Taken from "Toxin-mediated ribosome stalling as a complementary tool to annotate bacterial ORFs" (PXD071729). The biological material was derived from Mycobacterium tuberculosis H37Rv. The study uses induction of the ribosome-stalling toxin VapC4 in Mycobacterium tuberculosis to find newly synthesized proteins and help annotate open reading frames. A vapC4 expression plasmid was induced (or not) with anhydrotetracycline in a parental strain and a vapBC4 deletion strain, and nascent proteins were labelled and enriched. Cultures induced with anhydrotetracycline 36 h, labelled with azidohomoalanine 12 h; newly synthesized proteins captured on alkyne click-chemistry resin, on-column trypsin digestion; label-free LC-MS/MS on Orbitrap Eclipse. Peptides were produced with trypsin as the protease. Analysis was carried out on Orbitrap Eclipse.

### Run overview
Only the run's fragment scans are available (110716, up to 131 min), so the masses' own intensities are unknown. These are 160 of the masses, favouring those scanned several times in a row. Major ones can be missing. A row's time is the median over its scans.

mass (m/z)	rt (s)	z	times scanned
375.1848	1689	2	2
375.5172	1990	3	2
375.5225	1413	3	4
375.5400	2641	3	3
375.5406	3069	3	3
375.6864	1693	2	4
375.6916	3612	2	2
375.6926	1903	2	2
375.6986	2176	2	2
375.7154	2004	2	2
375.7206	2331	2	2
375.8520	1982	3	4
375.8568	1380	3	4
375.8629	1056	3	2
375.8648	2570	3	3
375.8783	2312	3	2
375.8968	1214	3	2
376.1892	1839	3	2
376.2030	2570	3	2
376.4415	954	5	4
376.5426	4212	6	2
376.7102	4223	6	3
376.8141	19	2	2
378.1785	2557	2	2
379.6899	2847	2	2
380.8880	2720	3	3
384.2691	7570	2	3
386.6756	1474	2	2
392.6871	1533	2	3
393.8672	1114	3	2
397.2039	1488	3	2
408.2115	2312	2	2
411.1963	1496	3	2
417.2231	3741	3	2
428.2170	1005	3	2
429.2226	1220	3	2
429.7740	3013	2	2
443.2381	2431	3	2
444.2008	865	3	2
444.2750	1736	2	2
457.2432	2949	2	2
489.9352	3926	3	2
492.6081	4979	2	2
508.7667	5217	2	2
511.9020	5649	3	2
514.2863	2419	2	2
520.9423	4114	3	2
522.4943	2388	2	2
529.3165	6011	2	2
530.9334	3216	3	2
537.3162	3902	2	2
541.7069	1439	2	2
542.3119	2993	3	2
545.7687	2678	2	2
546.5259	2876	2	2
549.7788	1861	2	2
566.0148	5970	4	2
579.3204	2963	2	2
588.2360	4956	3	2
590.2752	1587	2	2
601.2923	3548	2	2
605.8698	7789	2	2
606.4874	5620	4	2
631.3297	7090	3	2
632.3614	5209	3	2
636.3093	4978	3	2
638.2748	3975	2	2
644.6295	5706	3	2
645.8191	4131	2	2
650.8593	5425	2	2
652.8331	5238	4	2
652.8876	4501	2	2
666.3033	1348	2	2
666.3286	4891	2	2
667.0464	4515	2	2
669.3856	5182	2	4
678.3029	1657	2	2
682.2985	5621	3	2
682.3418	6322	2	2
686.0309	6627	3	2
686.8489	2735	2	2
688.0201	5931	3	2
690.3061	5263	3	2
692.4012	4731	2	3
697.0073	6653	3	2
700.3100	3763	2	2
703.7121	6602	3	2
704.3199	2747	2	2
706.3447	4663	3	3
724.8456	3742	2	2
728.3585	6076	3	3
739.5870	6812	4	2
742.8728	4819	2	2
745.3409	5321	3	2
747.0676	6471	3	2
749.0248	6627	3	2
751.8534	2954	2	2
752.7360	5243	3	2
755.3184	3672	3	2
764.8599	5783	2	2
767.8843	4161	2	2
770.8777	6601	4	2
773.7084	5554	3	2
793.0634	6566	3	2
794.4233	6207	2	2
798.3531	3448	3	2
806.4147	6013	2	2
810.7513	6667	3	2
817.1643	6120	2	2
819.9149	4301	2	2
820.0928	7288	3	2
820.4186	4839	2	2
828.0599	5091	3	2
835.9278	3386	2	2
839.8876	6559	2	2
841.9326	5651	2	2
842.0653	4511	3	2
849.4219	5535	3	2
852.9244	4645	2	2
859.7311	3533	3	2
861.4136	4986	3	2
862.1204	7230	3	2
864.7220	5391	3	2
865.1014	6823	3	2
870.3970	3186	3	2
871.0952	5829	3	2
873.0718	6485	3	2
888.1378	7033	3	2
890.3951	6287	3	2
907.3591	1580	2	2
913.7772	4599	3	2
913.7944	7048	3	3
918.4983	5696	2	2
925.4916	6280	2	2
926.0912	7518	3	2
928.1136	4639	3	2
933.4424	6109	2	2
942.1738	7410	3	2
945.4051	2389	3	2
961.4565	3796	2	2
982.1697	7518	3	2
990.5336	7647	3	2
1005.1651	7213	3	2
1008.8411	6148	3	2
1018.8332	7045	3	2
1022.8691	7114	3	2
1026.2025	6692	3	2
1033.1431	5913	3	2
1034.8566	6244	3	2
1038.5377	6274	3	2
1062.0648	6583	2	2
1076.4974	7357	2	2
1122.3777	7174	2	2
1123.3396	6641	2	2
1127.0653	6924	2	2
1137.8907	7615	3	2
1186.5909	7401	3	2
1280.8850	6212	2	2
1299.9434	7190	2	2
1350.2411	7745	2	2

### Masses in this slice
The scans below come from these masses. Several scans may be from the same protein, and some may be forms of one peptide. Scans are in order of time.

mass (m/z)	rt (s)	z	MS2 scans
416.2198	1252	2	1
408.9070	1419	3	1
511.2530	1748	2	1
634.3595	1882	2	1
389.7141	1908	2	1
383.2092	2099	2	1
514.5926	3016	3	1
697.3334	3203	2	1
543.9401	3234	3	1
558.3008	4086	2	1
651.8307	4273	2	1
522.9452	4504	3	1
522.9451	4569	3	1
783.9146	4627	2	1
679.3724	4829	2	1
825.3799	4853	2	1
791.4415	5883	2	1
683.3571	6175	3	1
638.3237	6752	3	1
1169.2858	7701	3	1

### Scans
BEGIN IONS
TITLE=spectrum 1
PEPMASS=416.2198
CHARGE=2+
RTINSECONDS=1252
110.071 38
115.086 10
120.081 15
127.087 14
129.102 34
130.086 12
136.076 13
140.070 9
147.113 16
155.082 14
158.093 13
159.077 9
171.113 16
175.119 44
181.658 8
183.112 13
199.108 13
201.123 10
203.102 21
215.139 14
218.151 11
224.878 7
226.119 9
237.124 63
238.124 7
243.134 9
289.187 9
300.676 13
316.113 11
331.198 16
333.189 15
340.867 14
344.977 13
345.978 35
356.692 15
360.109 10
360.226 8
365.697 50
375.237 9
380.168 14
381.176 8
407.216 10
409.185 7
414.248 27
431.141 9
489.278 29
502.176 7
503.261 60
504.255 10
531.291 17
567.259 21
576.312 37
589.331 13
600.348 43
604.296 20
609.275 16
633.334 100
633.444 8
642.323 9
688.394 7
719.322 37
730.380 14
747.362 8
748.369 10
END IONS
Ions assigned: y1 +R (175.119) | y3 +SA (333.189) | y5 +GV (489.278) | y6 +S (576.312) | y7 +G (633.334) | y8 +P (730.380) | y8^2 (365.697) | b2 +TP (199.108) | y1-NH3 (158.093) | y4-H2O (414.248) | y8-H2O^2 (356.692) | a2 (171.113) | prec-H2O^2 (407.216)
Candidate: TPGSGVSAR (confident)
Likely co-fragmented peptide: LDDEAAAK, charge 2, m/z 416.71; its peaks: y1 (147.113) | y2 (218.151) | y3 (289.187) | y4 (360.226) | y6 (604.296) | y7 (719.322)

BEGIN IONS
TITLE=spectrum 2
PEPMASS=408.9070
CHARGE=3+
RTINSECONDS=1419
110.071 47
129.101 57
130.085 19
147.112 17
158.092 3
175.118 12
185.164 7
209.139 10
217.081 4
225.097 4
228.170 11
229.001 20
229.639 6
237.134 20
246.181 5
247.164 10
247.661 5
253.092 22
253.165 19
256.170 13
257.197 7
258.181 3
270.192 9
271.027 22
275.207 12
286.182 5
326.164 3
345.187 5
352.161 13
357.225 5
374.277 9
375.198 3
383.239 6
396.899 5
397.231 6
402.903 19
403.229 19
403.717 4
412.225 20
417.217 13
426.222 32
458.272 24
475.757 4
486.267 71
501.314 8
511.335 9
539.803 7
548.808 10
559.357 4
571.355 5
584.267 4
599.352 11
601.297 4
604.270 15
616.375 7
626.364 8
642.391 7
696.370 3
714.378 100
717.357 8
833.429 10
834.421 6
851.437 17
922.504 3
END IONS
Ions assigned: y1 +K (147.112) | y2 +K (275.207) | y3 +V (374.277) | y4 +H (511.335) | y4^2 (256.170) | y5 +D (626.364) | b2 +LR (270.192) | b3 +S (357.225) | b4 +E (486.267) | b5 +I (599.352) | b6 +D (714.378) | b7 +H (851.437) | b7^2 (426.222) | b8^2 +V (475.757) | b9^2 +K (539.803) | y1-H2O (129.101) | y1-NH3 (130.085) | y2-H2O (257.197) | y2-NH3 (258.181) | y4-NH3^2 (247.661) | b2-NH3 (253.165) | b6-H2O (696.370) | b7-H2O (833.429) | b7-H2O^2 (417.217) | a4 (458.272) | a5 (571.355) | prec-H2O^3 (402.903) | prec-NH3^3 (403.229) | int. HV-CO (209.139) | int. SE (217.081) | int. DH-CO (225.097) | int. VK (228.170) | int. HV (237.134) | int. DH (253.092) | int. DHV (352.161) | immonium H (110.071)
Candidate: LRSEIDHVKK (confident)

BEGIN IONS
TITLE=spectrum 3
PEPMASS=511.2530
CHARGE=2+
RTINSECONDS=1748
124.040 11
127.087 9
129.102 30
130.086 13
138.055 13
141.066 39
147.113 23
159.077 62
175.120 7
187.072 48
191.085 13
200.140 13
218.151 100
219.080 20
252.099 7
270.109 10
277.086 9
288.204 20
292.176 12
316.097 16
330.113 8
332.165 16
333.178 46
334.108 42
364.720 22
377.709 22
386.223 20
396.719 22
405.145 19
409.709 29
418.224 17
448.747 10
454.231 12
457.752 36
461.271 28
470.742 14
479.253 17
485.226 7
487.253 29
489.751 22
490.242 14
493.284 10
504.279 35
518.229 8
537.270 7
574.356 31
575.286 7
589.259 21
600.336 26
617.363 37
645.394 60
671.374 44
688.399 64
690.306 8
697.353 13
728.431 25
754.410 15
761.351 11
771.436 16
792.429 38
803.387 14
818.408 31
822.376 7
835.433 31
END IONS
Ions assigned: y1 +K (147.113) | y2 +A (218.151) | y3 +D (333.178) | y4 +K(carb) (504.279) | y5 +L (617.363) | y6 +A (688.399) | y7 +M(ox) (835.433) | y7^2 (418.224) | b2 +GE (187.072) | b3 +M(ox) (334.108) | b4 +A (405.145) | b5 +L (518.229) | y1-H2O (129.102) | y1-NH3 (130.086) | y2-H2O (200.140) | y4-NH3 (487.253) | y5-NH3 (600.336) | y6-NH3 (671.374) | y7-CH4SO (771.436) | y7-NH3 (818.408) | y7-CH4SO^2 (386.223) | y7-NH3^2 (409.709) | b3-CH4SO (270.109) | b3-H2O (316.097) | b5-CH4SO (454.231) | a2 (159.077) | prec-CH4SO^2 (479.253) | int. M(ox)A-CO (191.085) | int. M(ox)A (219.080) | int. EM(ox) (277.086) | int. M(ox)AL (332.165)
Candidate: GEM(ox)ALK(carb)DAK (fairly confident)

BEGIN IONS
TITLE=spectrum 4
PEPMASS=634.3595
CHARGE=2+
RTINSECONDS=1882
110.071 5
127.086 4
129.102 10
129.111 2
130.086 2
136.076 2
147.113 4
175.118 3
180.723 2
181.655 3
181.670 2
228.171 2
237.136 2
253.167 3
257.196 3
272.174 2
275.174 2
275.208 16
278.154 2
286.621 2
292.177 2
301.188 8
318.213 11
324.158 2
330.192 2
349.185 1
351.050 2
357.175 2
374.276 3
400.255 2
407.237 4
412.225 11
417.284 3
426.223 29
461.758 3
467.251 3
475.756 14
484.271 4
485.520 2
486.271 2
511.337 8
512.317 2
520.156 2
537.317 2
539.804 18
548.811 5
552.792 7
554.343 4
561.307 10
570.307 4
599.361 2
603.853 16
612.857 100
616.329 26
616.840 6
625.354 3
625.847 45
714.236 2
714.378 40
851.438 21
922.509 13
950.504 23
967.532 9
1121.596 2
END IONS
Relative to scan 2, the neutral mass is about 43.01 Da heavier. Shared peaks include that scan's b4, b6, b7, b7^2, b8^2 and y1. Moved by the same mass, divided by the ion's charge: that scan's b9^2 to 561.307, y2 to 318.213, y3 to 417.284, y4 to 554.343.
Ions assigned: y1 +K (147.113) | y2 +K(carb) (318.213) | y3 +V (417.284) | y4 +H (554.343) | b4 (486.271) | b6 +ID (714.378) | b7 +H (851.438) | b7^2 (426.223) | b8 +V (950.504) | b8^2 (475.756) | b9 +K(carb) (1121.596) | b9^2 (561.307) | y1-H2O (129.102) | y1-NH3 (130.086) | y2-NH3 (301.188) | y3-NH3 (400.255) | y4-NH3 (537.317) | b2-NH3 (253.167) | b6-NH3^2 (349.185) | b9-NH3^2 (552.792) | a8 (922.509) | prec-H2O^2 (625.354) | prec-NH3^2 (625.847) | int. HV (237.136) | immonium H (110.071)
Candidate: LRSEIDHVK(carb)K (fairly confident)

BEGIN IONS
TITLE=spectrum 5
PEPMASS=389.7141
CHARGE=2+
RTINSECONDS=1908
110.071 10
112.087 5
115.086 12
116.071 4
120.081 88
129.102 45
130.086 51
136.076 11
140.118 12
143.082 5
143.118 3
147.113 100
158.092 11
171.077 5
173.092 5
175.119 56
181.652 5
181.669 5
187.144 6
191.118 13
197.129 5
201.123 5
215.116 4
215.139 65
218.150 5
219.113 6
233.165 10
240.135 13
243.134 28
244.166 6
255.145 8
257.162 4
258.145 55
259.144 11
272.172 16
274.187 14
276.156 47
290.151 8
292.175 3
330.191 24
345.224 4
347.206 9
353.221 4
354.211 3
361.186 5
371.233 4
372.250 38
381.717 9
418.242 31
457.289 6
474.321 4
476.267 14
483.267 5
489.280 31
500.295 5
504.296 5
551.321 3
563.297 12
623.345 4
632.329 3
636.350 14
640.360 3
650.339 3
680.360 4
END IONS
Ions assigned: y1 +R (175.119) | y3 +AT (347.206) | y4 +A (418.242) | y5 +A (489.280) | y6 +F (636.350) | b2 +AA (143.082) | b3 +F (290.151) | b4 +A (361.186) | y1-NH3 (158.092) | y2-NH3 (259.144) | a2 (115.086) | immonium R-NH3 (112.087) | immonium F (120.081)
Candidate: AAFAAATR (confident)

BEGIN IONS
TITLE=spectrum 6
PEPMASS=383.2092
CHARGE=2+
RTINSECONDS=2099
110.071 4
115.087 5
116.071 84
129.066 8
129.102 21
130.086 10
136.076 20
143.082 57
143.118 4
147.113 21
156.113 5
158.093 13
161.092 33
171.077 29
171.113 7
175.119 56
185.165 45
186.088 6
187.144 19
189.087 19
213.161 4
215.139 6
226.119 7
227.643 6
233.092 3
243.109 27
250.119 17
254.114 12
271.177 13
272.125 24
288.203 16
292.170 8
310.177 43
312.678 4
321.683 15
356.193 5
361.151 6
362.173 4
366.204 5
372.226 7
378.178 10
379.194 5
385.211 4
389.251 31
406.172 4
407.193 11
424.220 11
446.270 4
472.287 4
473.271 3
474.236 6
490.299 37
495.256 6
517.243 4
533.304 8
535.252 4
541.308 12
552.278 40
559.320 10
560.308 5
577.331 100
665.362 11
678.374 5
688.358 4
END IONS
Ions assigned: y1 +R (175.119) | y2 +I (288.203) | y3 +T (389.251) | y4 +T (490.299) | y5 +S (577.331) | y6 +T (678.374) | b2 +ST (189.087) | y1-NH3 (158.093) | y2-NH3 (271.177) | y3-NH3 (372.226) | y4-H2O (472.287) | y4-NH3 (473.271) | y5-H2O (559.320) | y5-NH3 (560.308) | b2-H2O (171.077) | a2 (161.092)
Candidate: STSTTIR (confident)
Likely co-fragmented peptide: VLGANYK, charge 2, m/z 382.72; its peaks: y1 (147.113) | b2 (213.161) | y2 (310.177) | y3 (424.220) | y4 (495.256) | y5 (552.278) | y6 (665.362)

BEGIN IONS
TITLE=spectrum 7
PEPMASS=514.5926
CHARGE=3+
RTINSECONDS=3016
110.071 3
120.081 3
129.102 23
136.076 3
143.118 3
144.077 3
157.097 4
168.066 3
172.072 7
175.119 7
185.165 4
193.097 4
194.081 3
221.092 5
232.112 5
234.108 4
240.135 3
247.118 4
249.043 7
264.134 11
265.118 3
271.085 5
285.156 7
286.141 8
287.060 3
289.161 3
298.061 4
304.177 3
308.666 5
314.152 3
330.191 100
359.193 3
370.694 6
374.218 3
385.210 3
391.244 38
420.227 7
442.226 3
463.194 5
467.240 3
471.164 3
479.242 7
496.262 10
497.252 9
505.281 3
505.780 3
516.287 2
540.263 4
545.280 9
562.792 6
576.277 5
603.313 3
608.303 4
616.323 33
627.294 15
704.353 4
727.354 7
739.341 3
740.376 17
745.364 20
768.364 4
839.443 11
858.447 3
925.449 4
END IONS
Ions assigned: y6 (603.313) | y7 +T (704.353) | b4^2 (240.135) | b5 +E (608.303) | b6 +M (739.341) | b11^2 (627.294) | y1-H2O (129.102) | immonium H (110.071)
Candidate: LEHVEMVTADQAAK (fairly confident)
Likely co-fragmented peptide: NGIEPC(cam)IAR, charge 2, m/z 515.26; its peaks: b2 (172.072) | y1 (175.119) | b3 (285.156) | y5 (616.323) | y6 (745.364) | y7 (858.447)

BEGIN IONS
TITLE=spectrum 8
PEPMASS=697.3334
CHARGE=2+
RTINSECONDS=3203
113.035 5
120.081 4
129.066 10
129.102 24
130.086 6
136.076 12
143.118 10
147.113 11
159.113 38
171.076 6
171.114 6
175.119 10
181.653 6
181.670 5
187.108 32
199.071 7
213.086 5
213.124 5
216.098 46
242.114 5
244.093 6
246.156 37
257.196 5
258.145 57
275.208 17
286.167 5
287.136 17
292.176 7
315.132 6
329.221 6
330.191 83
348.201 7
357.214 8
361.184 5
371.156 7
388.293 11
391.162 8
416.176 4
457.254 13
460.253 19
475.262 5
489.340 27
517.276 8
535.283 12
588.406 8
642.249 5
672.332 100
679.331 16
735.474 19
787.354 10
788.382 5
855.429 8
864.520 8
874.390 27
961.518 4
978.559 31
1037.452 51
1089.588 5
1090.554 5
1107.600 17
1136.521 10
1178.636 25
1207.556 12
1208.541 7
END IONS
Ions assigned: y1 +R (175.119) | y2 +A (246.156) | y3 +D (361.184) | y4 +V (460.253) | y6 +PD (672.332) | y7 +D (787.354) | y8 +S (874.390) | y9 +Y (1037.452) | y10 +V (1136.521) | y11 +A (1207.556) | b2 +SV (187.108) | b3 +A (258.145) | b4 +V (357.214) | a2 (159.113) | a4 (329.221) | int. VA-CO (143.118) | int. VA (171.114) | int. DP (213.086) | immonium Y (136.076)
Candidate: SVAVYSDPDVDAR (confident)
Likely co-fragmented peptide: TNAENEFVTIKK, charge 2, m/z 697.37; its peaks: y1 (147.113) | b2 (216.098) | y2 (275.208) | b3 (287.136) | y3 (388.293) | b4 (416.176) | y4 (489.340) | y5 (588.406) | y6 (735.474) | y7 (864.520) | y8 (978.559) | y9 (1107.600) | y10 (1178.636)

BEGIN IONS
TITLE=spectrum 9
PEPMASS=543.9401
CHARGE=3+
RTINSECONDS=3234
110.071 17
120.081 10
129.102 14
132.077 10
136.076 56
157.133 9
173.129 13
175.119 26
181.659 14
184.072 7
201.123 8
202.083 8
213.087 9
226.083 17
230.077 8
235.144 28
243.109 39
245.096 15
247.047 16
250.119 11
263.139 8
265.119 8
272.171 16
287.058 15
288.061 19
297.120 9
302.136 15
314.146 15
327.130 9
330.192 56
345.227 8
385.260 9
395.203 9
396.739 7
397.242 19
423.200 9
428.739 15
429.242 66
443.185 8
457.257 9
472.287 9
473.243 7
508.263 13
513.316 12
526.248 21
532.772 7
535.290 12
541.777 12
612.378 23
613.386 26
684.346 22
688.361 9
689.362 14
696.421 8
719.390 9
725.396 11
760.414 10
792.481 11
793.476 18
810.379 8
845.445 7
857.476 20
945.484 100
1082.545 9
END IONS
Ions assigned: y1 +R (175.119) | y3 +AV (345.227) | y7 (719.390) | y9 +PE (945.484) | y9^2 (473.243) | y10 +H (1082.545) | y10^2 (541.777) | y13^2 +SPT (684.346) | b2 +VY (263.139) | y10-H2O^2 (532.772) | a2 (235.144) | int. EAT (302.136) | int. SPTH (423.200) | immonium H (110.071) | immonium Y (136.076)
Candidate: VYSPTHPEATAMAVR (fairly confident)

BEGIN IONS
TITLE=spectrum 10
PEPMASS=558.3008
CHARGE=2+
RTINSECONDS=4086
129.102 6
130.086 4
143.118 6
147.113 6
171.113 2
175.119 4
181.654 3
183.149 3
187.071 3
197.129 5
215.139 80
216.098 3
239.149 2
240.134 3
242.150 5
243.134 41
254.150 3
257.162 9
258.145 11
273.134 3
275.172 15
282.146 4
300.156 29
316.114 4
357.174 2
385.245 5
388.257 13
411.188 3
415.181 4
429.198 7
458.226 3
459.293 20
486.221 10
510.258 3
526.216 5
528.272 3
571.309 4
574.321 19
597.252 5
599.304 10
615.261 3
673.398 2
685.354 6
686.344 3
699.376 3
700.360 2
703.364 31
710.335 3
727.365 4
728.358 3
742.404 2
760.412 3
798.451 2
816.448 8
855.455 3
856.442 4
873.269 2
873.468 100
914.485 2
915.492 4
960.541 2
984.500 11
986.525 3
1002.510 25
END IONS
Ions assigned: y1 +K (147.113) | y2 +Q (275.172) | y3 +L (388.257) | y4 +A (459.293) | y5 +D (574.321) | y6 +E (703.364) | y7 +L (816.448) | y8 +G (873.468) | y9 +E (1002.510) | b2 +LE (243.134) | b3 +G (300.156) | y1-H2O (129.102) | y1-NH3 (130.086) | y2-H2O (257.162) | y2-NH3 (258.145) | y6-H2O (685.354) | y6-NH3 (686.344) | y8-H2O (855.455) | y8-NH3 (856.442) | y9-H2O (984.500) | b3-H2O (282.146) | b7-H2O (710.335) | a2 (215.139) | int. GL-CO (143.118) | int. GL (171.113) | int. EG (187.071) | int. LQ (242.150) | int. EDA (316.114) | int. GLED (415.181) | int. EGLE (429.198)
Candidate: LEGLEDALQK (confident)

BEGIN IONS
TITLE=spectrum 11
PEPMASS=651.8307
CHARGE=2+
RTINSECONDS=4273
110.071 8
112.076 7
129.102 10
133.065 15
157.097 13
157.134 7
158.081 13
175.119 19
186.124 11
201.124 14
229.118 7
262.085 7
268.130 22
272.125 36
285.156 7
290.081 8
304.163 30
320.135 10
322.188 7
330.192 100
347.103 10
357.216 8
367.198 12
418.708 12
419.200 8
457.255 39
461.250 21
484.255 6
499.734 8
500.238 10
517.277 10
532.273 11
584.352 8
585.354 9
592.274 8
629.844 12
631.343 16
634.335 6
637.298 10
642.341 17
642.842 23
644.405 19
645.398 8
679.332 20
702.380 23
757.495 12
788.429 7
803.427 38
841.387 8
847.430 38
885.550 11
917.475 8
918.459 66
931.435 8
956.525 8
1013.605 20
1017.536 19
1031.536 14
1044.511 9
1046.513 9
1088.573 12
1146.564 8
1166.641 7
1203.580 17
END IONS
Ions assigned: y1 +R (175.119) | y2 +E (304.163) | y4 +LD (532.273) | y5 +V (631.343) | y6 +A (702.380) | y7 +T (803.427) | y8 +D (918.459) | y9 +L (1031.536) | y10 +D (1146.564) | y11 +G (1203.580) | b2 +VG (157.097) | b3 +D (272.125) | b5 +LD (500.238) | b4-H2O (367.198) | a2 (129.102)
Candidate: VGDLDTAVLDER (confident)
Likely co-fragmented peptide: C(cam)EGAQLGVLVTR, charge 2, m/z 651.85; its peaks: b2 (290.081) | b3 (347.103) | y7 (757.495) | y8 (885.550) | y10 (1013.605)

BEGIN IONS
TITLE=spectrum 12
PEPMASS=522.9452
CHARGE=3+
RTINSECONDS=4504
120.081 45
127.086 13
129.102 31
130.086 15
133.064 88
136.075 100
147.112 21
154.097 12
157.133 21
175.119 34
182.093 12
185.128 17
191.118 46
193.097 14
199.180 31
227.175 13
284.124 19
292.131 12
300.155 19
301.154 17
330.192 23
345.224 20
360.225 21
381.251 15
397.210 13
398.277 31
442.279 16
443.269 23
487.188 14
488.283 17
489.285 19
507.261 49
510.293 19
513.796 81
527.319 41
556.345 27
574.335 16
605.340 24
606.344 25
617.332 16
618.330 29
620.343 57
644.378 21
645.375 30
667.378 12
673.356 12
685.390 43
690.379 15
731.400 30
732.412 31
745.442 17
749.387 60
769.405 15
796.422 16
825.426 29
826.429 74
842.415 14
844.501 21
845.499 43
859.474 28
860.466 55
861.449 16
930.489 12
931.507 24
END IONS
Ions assigned: y1 +K (147.112) | y3 +NV (360.225) | y4 +M(ox) (507.261) | y5 +L (620.343) | y6 +E (749.387) | b2 +LL (227.175) | b3 +K(carb) (398.277) | b4 +E (527.319) | b5 +Y (690.379) | y1-H2O (129.102) | y1-NH3 (130.086) | y5-CH4SO (556.345) | y6-CH4SO (685.390) | b3-NH3 (381.251) | b4-NH3 (510.293) | b5-NH3 (673.356) | a2 (199.180) | immonium Y (136.075)
Candidate: LLK(carb)EYQELM(ox)NVK (fairly confident)

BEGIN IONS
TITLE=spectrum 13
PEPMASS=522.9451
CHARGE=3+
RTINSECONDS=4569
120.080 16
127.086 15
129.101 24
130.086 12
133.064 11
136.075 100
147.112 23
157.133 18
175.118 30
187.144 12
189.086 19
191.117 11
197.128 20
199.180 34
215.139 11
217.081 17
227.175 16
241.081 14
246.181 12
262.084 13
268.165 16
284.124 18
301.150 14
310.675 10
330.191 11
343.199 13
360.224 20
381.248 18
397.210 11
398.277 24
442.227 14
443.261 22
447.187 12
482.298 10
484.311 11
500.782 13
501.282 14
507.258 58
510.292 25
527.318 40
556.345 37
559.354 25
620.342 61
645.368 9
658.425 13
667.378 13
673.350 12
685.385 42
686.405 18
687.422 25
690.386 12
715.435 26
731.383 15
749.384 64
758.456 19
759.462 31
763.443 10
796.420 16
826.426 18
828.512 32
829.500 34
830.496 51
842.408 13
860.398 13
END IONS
Same precursor as scan 12. Shared peaks include scan 12's b3, b4, b5, y1, y3, y4, y5 and y6.
Ions assigned: y1 +K (147.112) | y2 +V (246.181) | y3 +N (360.224) | y4 +M(ox) (507.258) | y5 +L (620.342) | y5^2 (310.675) | y6 +E (749.384) | b2 +LL (227.175) | b3 +K(carb) (398.277) | b4 +E (527.318) | b5 +Y (690.386) | y1-H2O (129.101) | y1-NH3 (130.086) | y3-NH3 (343.199) | y4-CH4SO (443.261) | y5-CH4SO (556.345) | y6-CH4SO (685.385) | b3-NH3 (381.248) | b4-NH3 (510.292) | b5-NH3 (673.350) | a2 (199.180) | int. M(ox)N (262.084) | int. K(carb)E (301.150) | immonium Y (136.075)
Candidate: LLK(carb)EYQELM(ox)NVK (fairly confident)

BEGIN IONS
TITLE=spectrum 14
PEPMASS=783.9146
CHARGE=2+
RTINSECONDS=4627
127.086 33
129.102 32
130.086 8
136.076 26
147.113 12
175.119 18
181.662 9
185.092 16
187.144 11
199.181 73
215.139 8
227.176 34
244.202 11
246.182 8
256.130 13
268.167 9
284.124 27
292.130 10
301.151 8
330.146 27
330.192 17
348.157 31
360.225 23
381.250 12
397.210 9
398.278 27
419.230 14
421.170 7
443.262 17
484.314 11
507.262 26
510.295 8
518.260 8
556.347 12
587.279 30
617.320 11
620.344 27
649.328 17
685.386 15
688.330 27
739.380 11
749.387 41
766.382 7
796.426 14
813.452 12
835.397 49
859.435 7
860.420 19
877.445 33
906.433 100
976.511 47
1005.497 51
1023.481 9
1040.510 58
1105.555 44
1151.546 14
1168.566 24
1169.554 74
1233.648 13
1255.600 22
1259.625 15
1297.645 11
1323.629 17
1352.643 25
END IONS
Same neutral mass as scan 12, in a different charge state, but 2 min later. Recurring here: that scan's b2, b3, y1, y3, y4, y5 and y6.
Ions assigned: y1 +K (147.113) | y2 +V (246.182) | y3 +N (360.225) | y4 +M(ox) (507.262) | y5 +L (620.344) | y6 +E (749.387) | y7 +Q (877.445) | y8 +Y (1040.510) | y9 +E (1169.554) | b2 +LL (227.176) | b3 +K(carb) (398.278) | y1-H2O (129.102) | y1-NH3 (130.086) | y4-CH4SO (443.262) | y5-CH4SO (556.347) | y6-CH4SO (685.386) | y7-CH4SO (813.452) | y7-H2O (859.435) | y7-NH3 (860.420) | y8-CH4SO (976.511) | y8-NH3 (1023.481) | y9-CH4SO (1105.555) | y9-H2O (1151.546) | y10-NH3 (1323.629) | b3-NH3 (381.250) | b4-NH3 (510.295) | a2 (199.181) | int. EYQ (421.170) | immonium Y (136.076)
Candidate: LLK(carb)EYQELM(ox)NVK (fairly confident)

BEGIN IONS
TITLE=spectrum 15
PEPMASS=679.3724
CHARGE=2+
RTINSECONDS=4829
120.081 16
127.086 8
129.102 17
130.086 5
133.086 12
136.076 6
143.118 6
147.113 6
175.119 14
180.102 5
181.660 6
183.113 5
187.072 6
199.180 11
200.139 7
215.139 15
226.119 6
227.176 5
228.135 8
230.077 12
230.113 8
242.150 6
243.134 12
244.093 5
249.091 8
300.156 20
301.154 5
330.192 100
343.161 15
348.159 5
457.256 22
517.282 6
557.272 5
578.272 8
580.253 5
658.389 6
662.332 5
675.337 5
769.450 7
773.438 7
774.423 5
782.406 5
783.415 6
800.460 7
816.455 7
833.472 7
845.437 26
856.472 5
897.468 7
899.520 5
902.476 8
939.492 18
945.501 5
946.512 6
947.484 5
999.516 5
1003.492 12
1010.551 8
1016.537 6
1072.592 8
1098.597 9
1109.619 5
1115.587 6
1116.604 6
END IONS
Ions assigned: y1 +K (147.113) | y7 (816.455) | y8 +E (945.501) | b2 +LE (243.134) | b3 +G (300.156) | y1-H2O (129.102) | y1-NH3 (130.086) | y2-H2O (200.139) | a2 (215.139) | y8+i (946.512)
Candidate: LEGLEDALQK(carb)AK (tentative)

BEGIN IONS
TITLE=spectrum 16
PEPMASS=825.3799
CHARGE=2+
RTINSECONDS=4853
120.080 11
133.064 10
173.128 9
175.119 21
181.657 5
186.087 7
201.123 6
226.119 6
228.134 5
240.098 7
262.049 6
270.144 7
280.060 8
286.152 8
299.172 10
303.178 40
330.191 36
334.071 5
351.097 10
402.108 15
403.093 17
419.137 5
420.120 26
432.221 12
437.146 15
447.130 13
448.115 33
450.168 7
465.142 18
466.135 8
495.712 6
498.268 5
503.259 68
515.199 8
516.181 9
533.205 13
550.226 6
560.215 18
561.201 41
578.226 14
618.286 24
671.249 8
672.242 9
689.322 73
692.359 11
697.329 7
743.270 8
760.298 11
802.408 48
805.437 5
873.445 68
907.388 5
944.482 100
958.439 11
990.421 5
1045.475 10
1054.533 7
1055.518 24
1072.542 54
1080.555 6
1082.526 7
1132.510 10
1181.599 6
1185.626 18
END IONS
Ions assigned: y1 +R (175.119) | y2 +Q (303.178) | y3 +E (432.221) | y4 +A (503.259) | y5 +D (618.286) | y6 +A (689.322) | y7 +I (802.408) | y8 +A (873.445) | y9 +A (944.482) | y10 +Q (1072.542) | y11 +L (1185.626) | b2 +QC(triox) (280.060) | b3 +A (351.097) | b4 +N (465.142) | b5 +L (578.226) | y2-NH3 (286.152) | y10-H2O (1054.533) | y10-NH3 (1055.518) | b2-H2O (262.049) | b3-NH3 (334.071) | b4-H2O (447.130) | b4-NH3 (448.115) | b5-H2O (560.215) | b5-NH3 (561.201) | b7-NH3 (760.298) | a4 (437.146) | a5 (550.226) | int. AN (186.087) | int. NL (228.134) | int. ANL (299.172) | int. C(triox)ANL (450.168)
Candidate: QC(triox)ANLQAAIADAEQR (fairly confident)

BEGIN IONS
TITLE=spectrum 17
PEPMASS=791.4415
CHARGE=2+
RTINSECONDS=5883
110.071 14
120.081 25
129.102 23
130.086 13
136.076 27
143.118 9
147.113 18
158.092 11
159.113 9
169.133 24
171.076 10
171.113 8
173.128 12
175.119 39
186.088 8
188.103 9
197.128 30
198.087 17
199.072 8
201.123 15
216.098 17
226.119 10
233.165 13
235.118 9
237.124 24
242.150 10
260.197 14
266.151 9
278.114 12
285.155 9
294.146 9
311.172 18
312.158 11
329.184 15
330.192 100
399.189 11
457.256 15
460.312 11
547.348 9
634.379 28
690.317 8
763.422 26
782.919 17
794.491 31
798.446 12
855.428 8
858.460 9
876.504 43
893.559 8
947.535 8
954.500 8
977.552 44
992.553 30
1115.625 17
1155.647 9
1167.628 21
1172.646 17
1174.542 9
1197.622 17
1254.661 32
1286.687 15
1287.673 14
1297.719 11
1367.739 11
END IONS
Ions assigned: y1 +R (175.119) | y8 (876.504) | y9 +A (947.535) | y11 +PA (1115.625) | y12 +G (1172.646) | y13 +N (1286.687) | b2 +PV (197.128) | y1-NH3 (158.092) | y14-H2O (1367.739) | a2 (169.133) | int. GPA (226.119) | int. AVA (242.150) | int. PAAA (311.172) | immonium F (120.081)
Candidate: PVVNGPAAAEFAVALR (fairly confident)

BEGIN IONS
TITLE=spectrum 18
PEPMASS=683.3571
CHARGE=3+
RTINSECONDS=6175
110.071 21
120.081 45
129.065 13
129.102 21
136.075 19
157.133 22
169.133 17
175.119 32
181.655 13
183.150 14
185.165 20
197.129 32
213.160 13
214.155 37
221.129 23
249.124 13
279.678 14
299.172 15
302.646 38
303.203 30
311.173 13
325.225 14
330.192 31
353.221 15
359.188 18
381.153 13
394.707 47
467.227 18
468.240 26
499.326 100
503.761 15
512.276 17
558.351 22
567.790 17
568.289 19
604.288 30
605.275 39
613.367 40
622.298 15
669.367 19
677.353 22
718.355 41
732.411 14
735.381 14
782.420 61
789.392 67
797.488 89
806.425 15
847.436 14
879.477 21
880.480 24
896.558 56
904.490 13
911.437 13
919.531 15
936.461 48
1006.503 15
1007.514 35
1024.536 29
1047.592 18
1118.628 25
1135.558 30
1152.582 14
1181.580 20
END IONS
Ions assigned: y1 +R (175.119) | y4 +NLR (558.351) | y4^2 (279.678) | y10^2 (677.353) | y12^2 +PL (782.420) | b4-H2O (467.227) | prec^2 (1024.536) | immonium F (120.081) | immonium Y (136.075)
Candidate: QNLEPLFEQYIN(deam)NLRR (tentative)

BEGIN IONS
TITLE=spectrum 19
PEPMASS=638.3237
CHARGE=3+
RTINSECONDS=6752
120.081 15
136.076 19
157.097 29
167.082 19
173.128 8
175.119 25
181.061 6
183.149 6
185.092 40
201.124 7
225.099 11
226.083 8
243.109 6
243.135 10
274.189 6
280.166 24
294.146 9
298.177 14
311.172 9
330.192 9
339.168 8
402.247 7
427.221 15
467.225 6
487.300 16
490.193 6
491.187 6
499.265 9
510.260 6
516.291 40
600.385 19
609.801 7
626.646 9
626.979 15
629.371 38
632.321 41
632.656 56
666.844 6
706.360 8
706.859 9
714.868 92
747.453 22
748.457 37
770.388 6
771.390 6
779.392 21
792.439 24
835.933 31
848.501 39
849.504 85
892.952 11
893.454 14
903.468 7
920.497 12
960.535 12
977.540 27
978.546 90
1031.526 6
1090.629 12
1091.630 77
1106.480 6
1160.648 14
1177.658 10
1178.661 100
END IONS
Ions assigned: no ion series assigned
Candidate: no confident match

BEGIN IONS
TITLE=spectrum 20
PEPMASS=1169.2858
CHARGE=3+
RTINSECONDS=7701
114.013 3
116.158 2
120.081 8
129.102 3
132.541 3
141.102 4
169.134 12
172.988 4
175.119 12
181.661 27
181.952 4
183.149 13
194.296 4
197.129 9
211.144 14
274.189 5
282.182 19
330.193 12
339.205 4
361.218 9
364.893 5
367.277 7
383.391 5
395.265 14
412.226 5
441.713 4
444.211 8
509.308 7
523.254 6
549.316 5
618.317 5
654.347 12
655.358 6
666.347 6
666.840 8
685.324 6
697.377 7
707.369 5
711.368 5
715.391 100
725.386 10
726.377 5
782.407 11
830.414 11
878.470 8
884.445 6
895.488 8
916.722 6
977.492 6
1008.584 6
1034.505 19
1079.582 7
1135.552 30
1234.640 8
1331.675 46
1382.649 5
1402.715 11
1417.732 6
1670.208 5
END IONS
Ions assigned: y1 +R (175.119) | y2 +V (274.189) | y3 +S (361.218) | y6 +PWA (715.391) | y7 +D (830.414) | y8 +F (977.492) | y9 +G (1034.505) | y10 +T (1135.552) | y11 +V (1234.640) | y12 +P (1331.675) | y12^2 (666.347) | y13 +A (1402.715) | b7 (711.368) | b8 +A (782.407) | b9 +L (895.488) | b10 +L (1008.584) | y6-H2O (697.377) | b9-NH3 (878.470) | int. VP-CO (169.134) | int. PL-CO (183.149) | int. VP (197.129) | int. PL (211.144) | int. PLA (282.182) | int. PLAL (395.265) | int. SELN (444.211) | immonium F (120.081)
Candidate: GSELNPLALLASQGVPLALGSDAPVTGFDPWASVR (fairly confident)

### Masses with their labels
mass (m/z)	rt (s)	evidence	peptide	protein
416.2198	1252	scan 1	TPGSGVSAR	Conserved protein (O53494)
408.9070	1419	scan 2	LRSEIDHVKK	KRT6A of Homo sapiens (or a close relative), a contaminant
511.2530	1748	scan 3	GEM(ox)ALK(carb)DAK	KRT6A of Homo sapiens (or a close relative), a contaminant
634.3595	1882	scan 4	LRSEIDHVK(carb)K	KRT6A of Homo sapiens (or a close relative), a contaminant
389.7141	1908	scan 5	AAFAAATR	Conserved protein (O53494)
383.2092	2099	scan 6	STSTTIR	KRT6A of Homo sapiens (or a close relative), a contaminant
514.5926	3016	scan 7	LEHVEMVTADQAAK	Conserved protein (O53494)
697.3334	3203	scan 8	SVAVYSDPDVDAR	accA1
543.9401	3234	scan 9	VYSPTHPEATAMAVR	Conserved protein (O53494)
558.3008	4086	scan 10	LEGLEDALQK	KRT6A of Homo sapiens (or a close relative), a contaminant
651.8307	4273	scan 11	VGDLDTAVLDER	accA1
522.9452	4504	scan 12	LLK(carb)EYQELM(ox)NVK	KRT6A of Homo sapiens (or a close relative), a contaminant
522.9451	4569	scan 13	LLK(carb)EYQELM(ox)NVK	KRT6A of Homo sapiens (or a close relative), a contaminant
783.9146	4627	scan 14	LLK(carb)EYQELM(ox)NVK	KRT6A of Homo sapiens (or a close relative), a contaminant
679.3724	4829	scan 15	LEGLEDALQK(carb)AK (only a guess)	KRT6A of Homo sapiens (or a close relative), a contaminant, if the peptide is right
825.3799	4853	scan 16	QC(triox)ANLQAAIADAEQR	KRT6A of Homo sapiens (or a close relative), a contaminant
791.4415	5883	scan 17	PVVNGPAAAEFAVALR	-
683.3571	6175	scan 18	QNLEPLFEQYIN(deam)NLRR (only a guess)	KRT6A of Homo sapiens (or a close relative), a contaminant, if the peptide is right
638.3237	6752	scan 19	not assigned	-
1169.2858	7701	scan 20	GSELNPLALLASQGVPLALGSDAPVTGFDPWASVR	Conserved protein (O53494)

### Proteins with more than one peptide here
- Scans 1, 5, 7, 9 and 20: 5 peptides of Conserved protein (Rv2052c, O53494). These scans cover residues 14-28, 351-364, 398-432 and 439-455 of its 534 residues.
- Scans 2, 3, 4, 6, 10, 12, 13, 14 and 16: 6 peptides of Keratin, type II cytoskeletal 6A (KRT6A, P02538, Homo sapiens), a common contaminant. These scans cover residues 3-9, 391-424, 427-436 and 444-455 of its 564 residues. Scans 15 and 18 may belong here too.
- Scans 8 and 11: 2 peptides of Biotin-dependent 3-methylcrotonyl-coenzyme A carboxylase alpha1 subunit (accA1, P9WPQ3). These scans cover residues 28-40 and 435-446 of its 654 residues.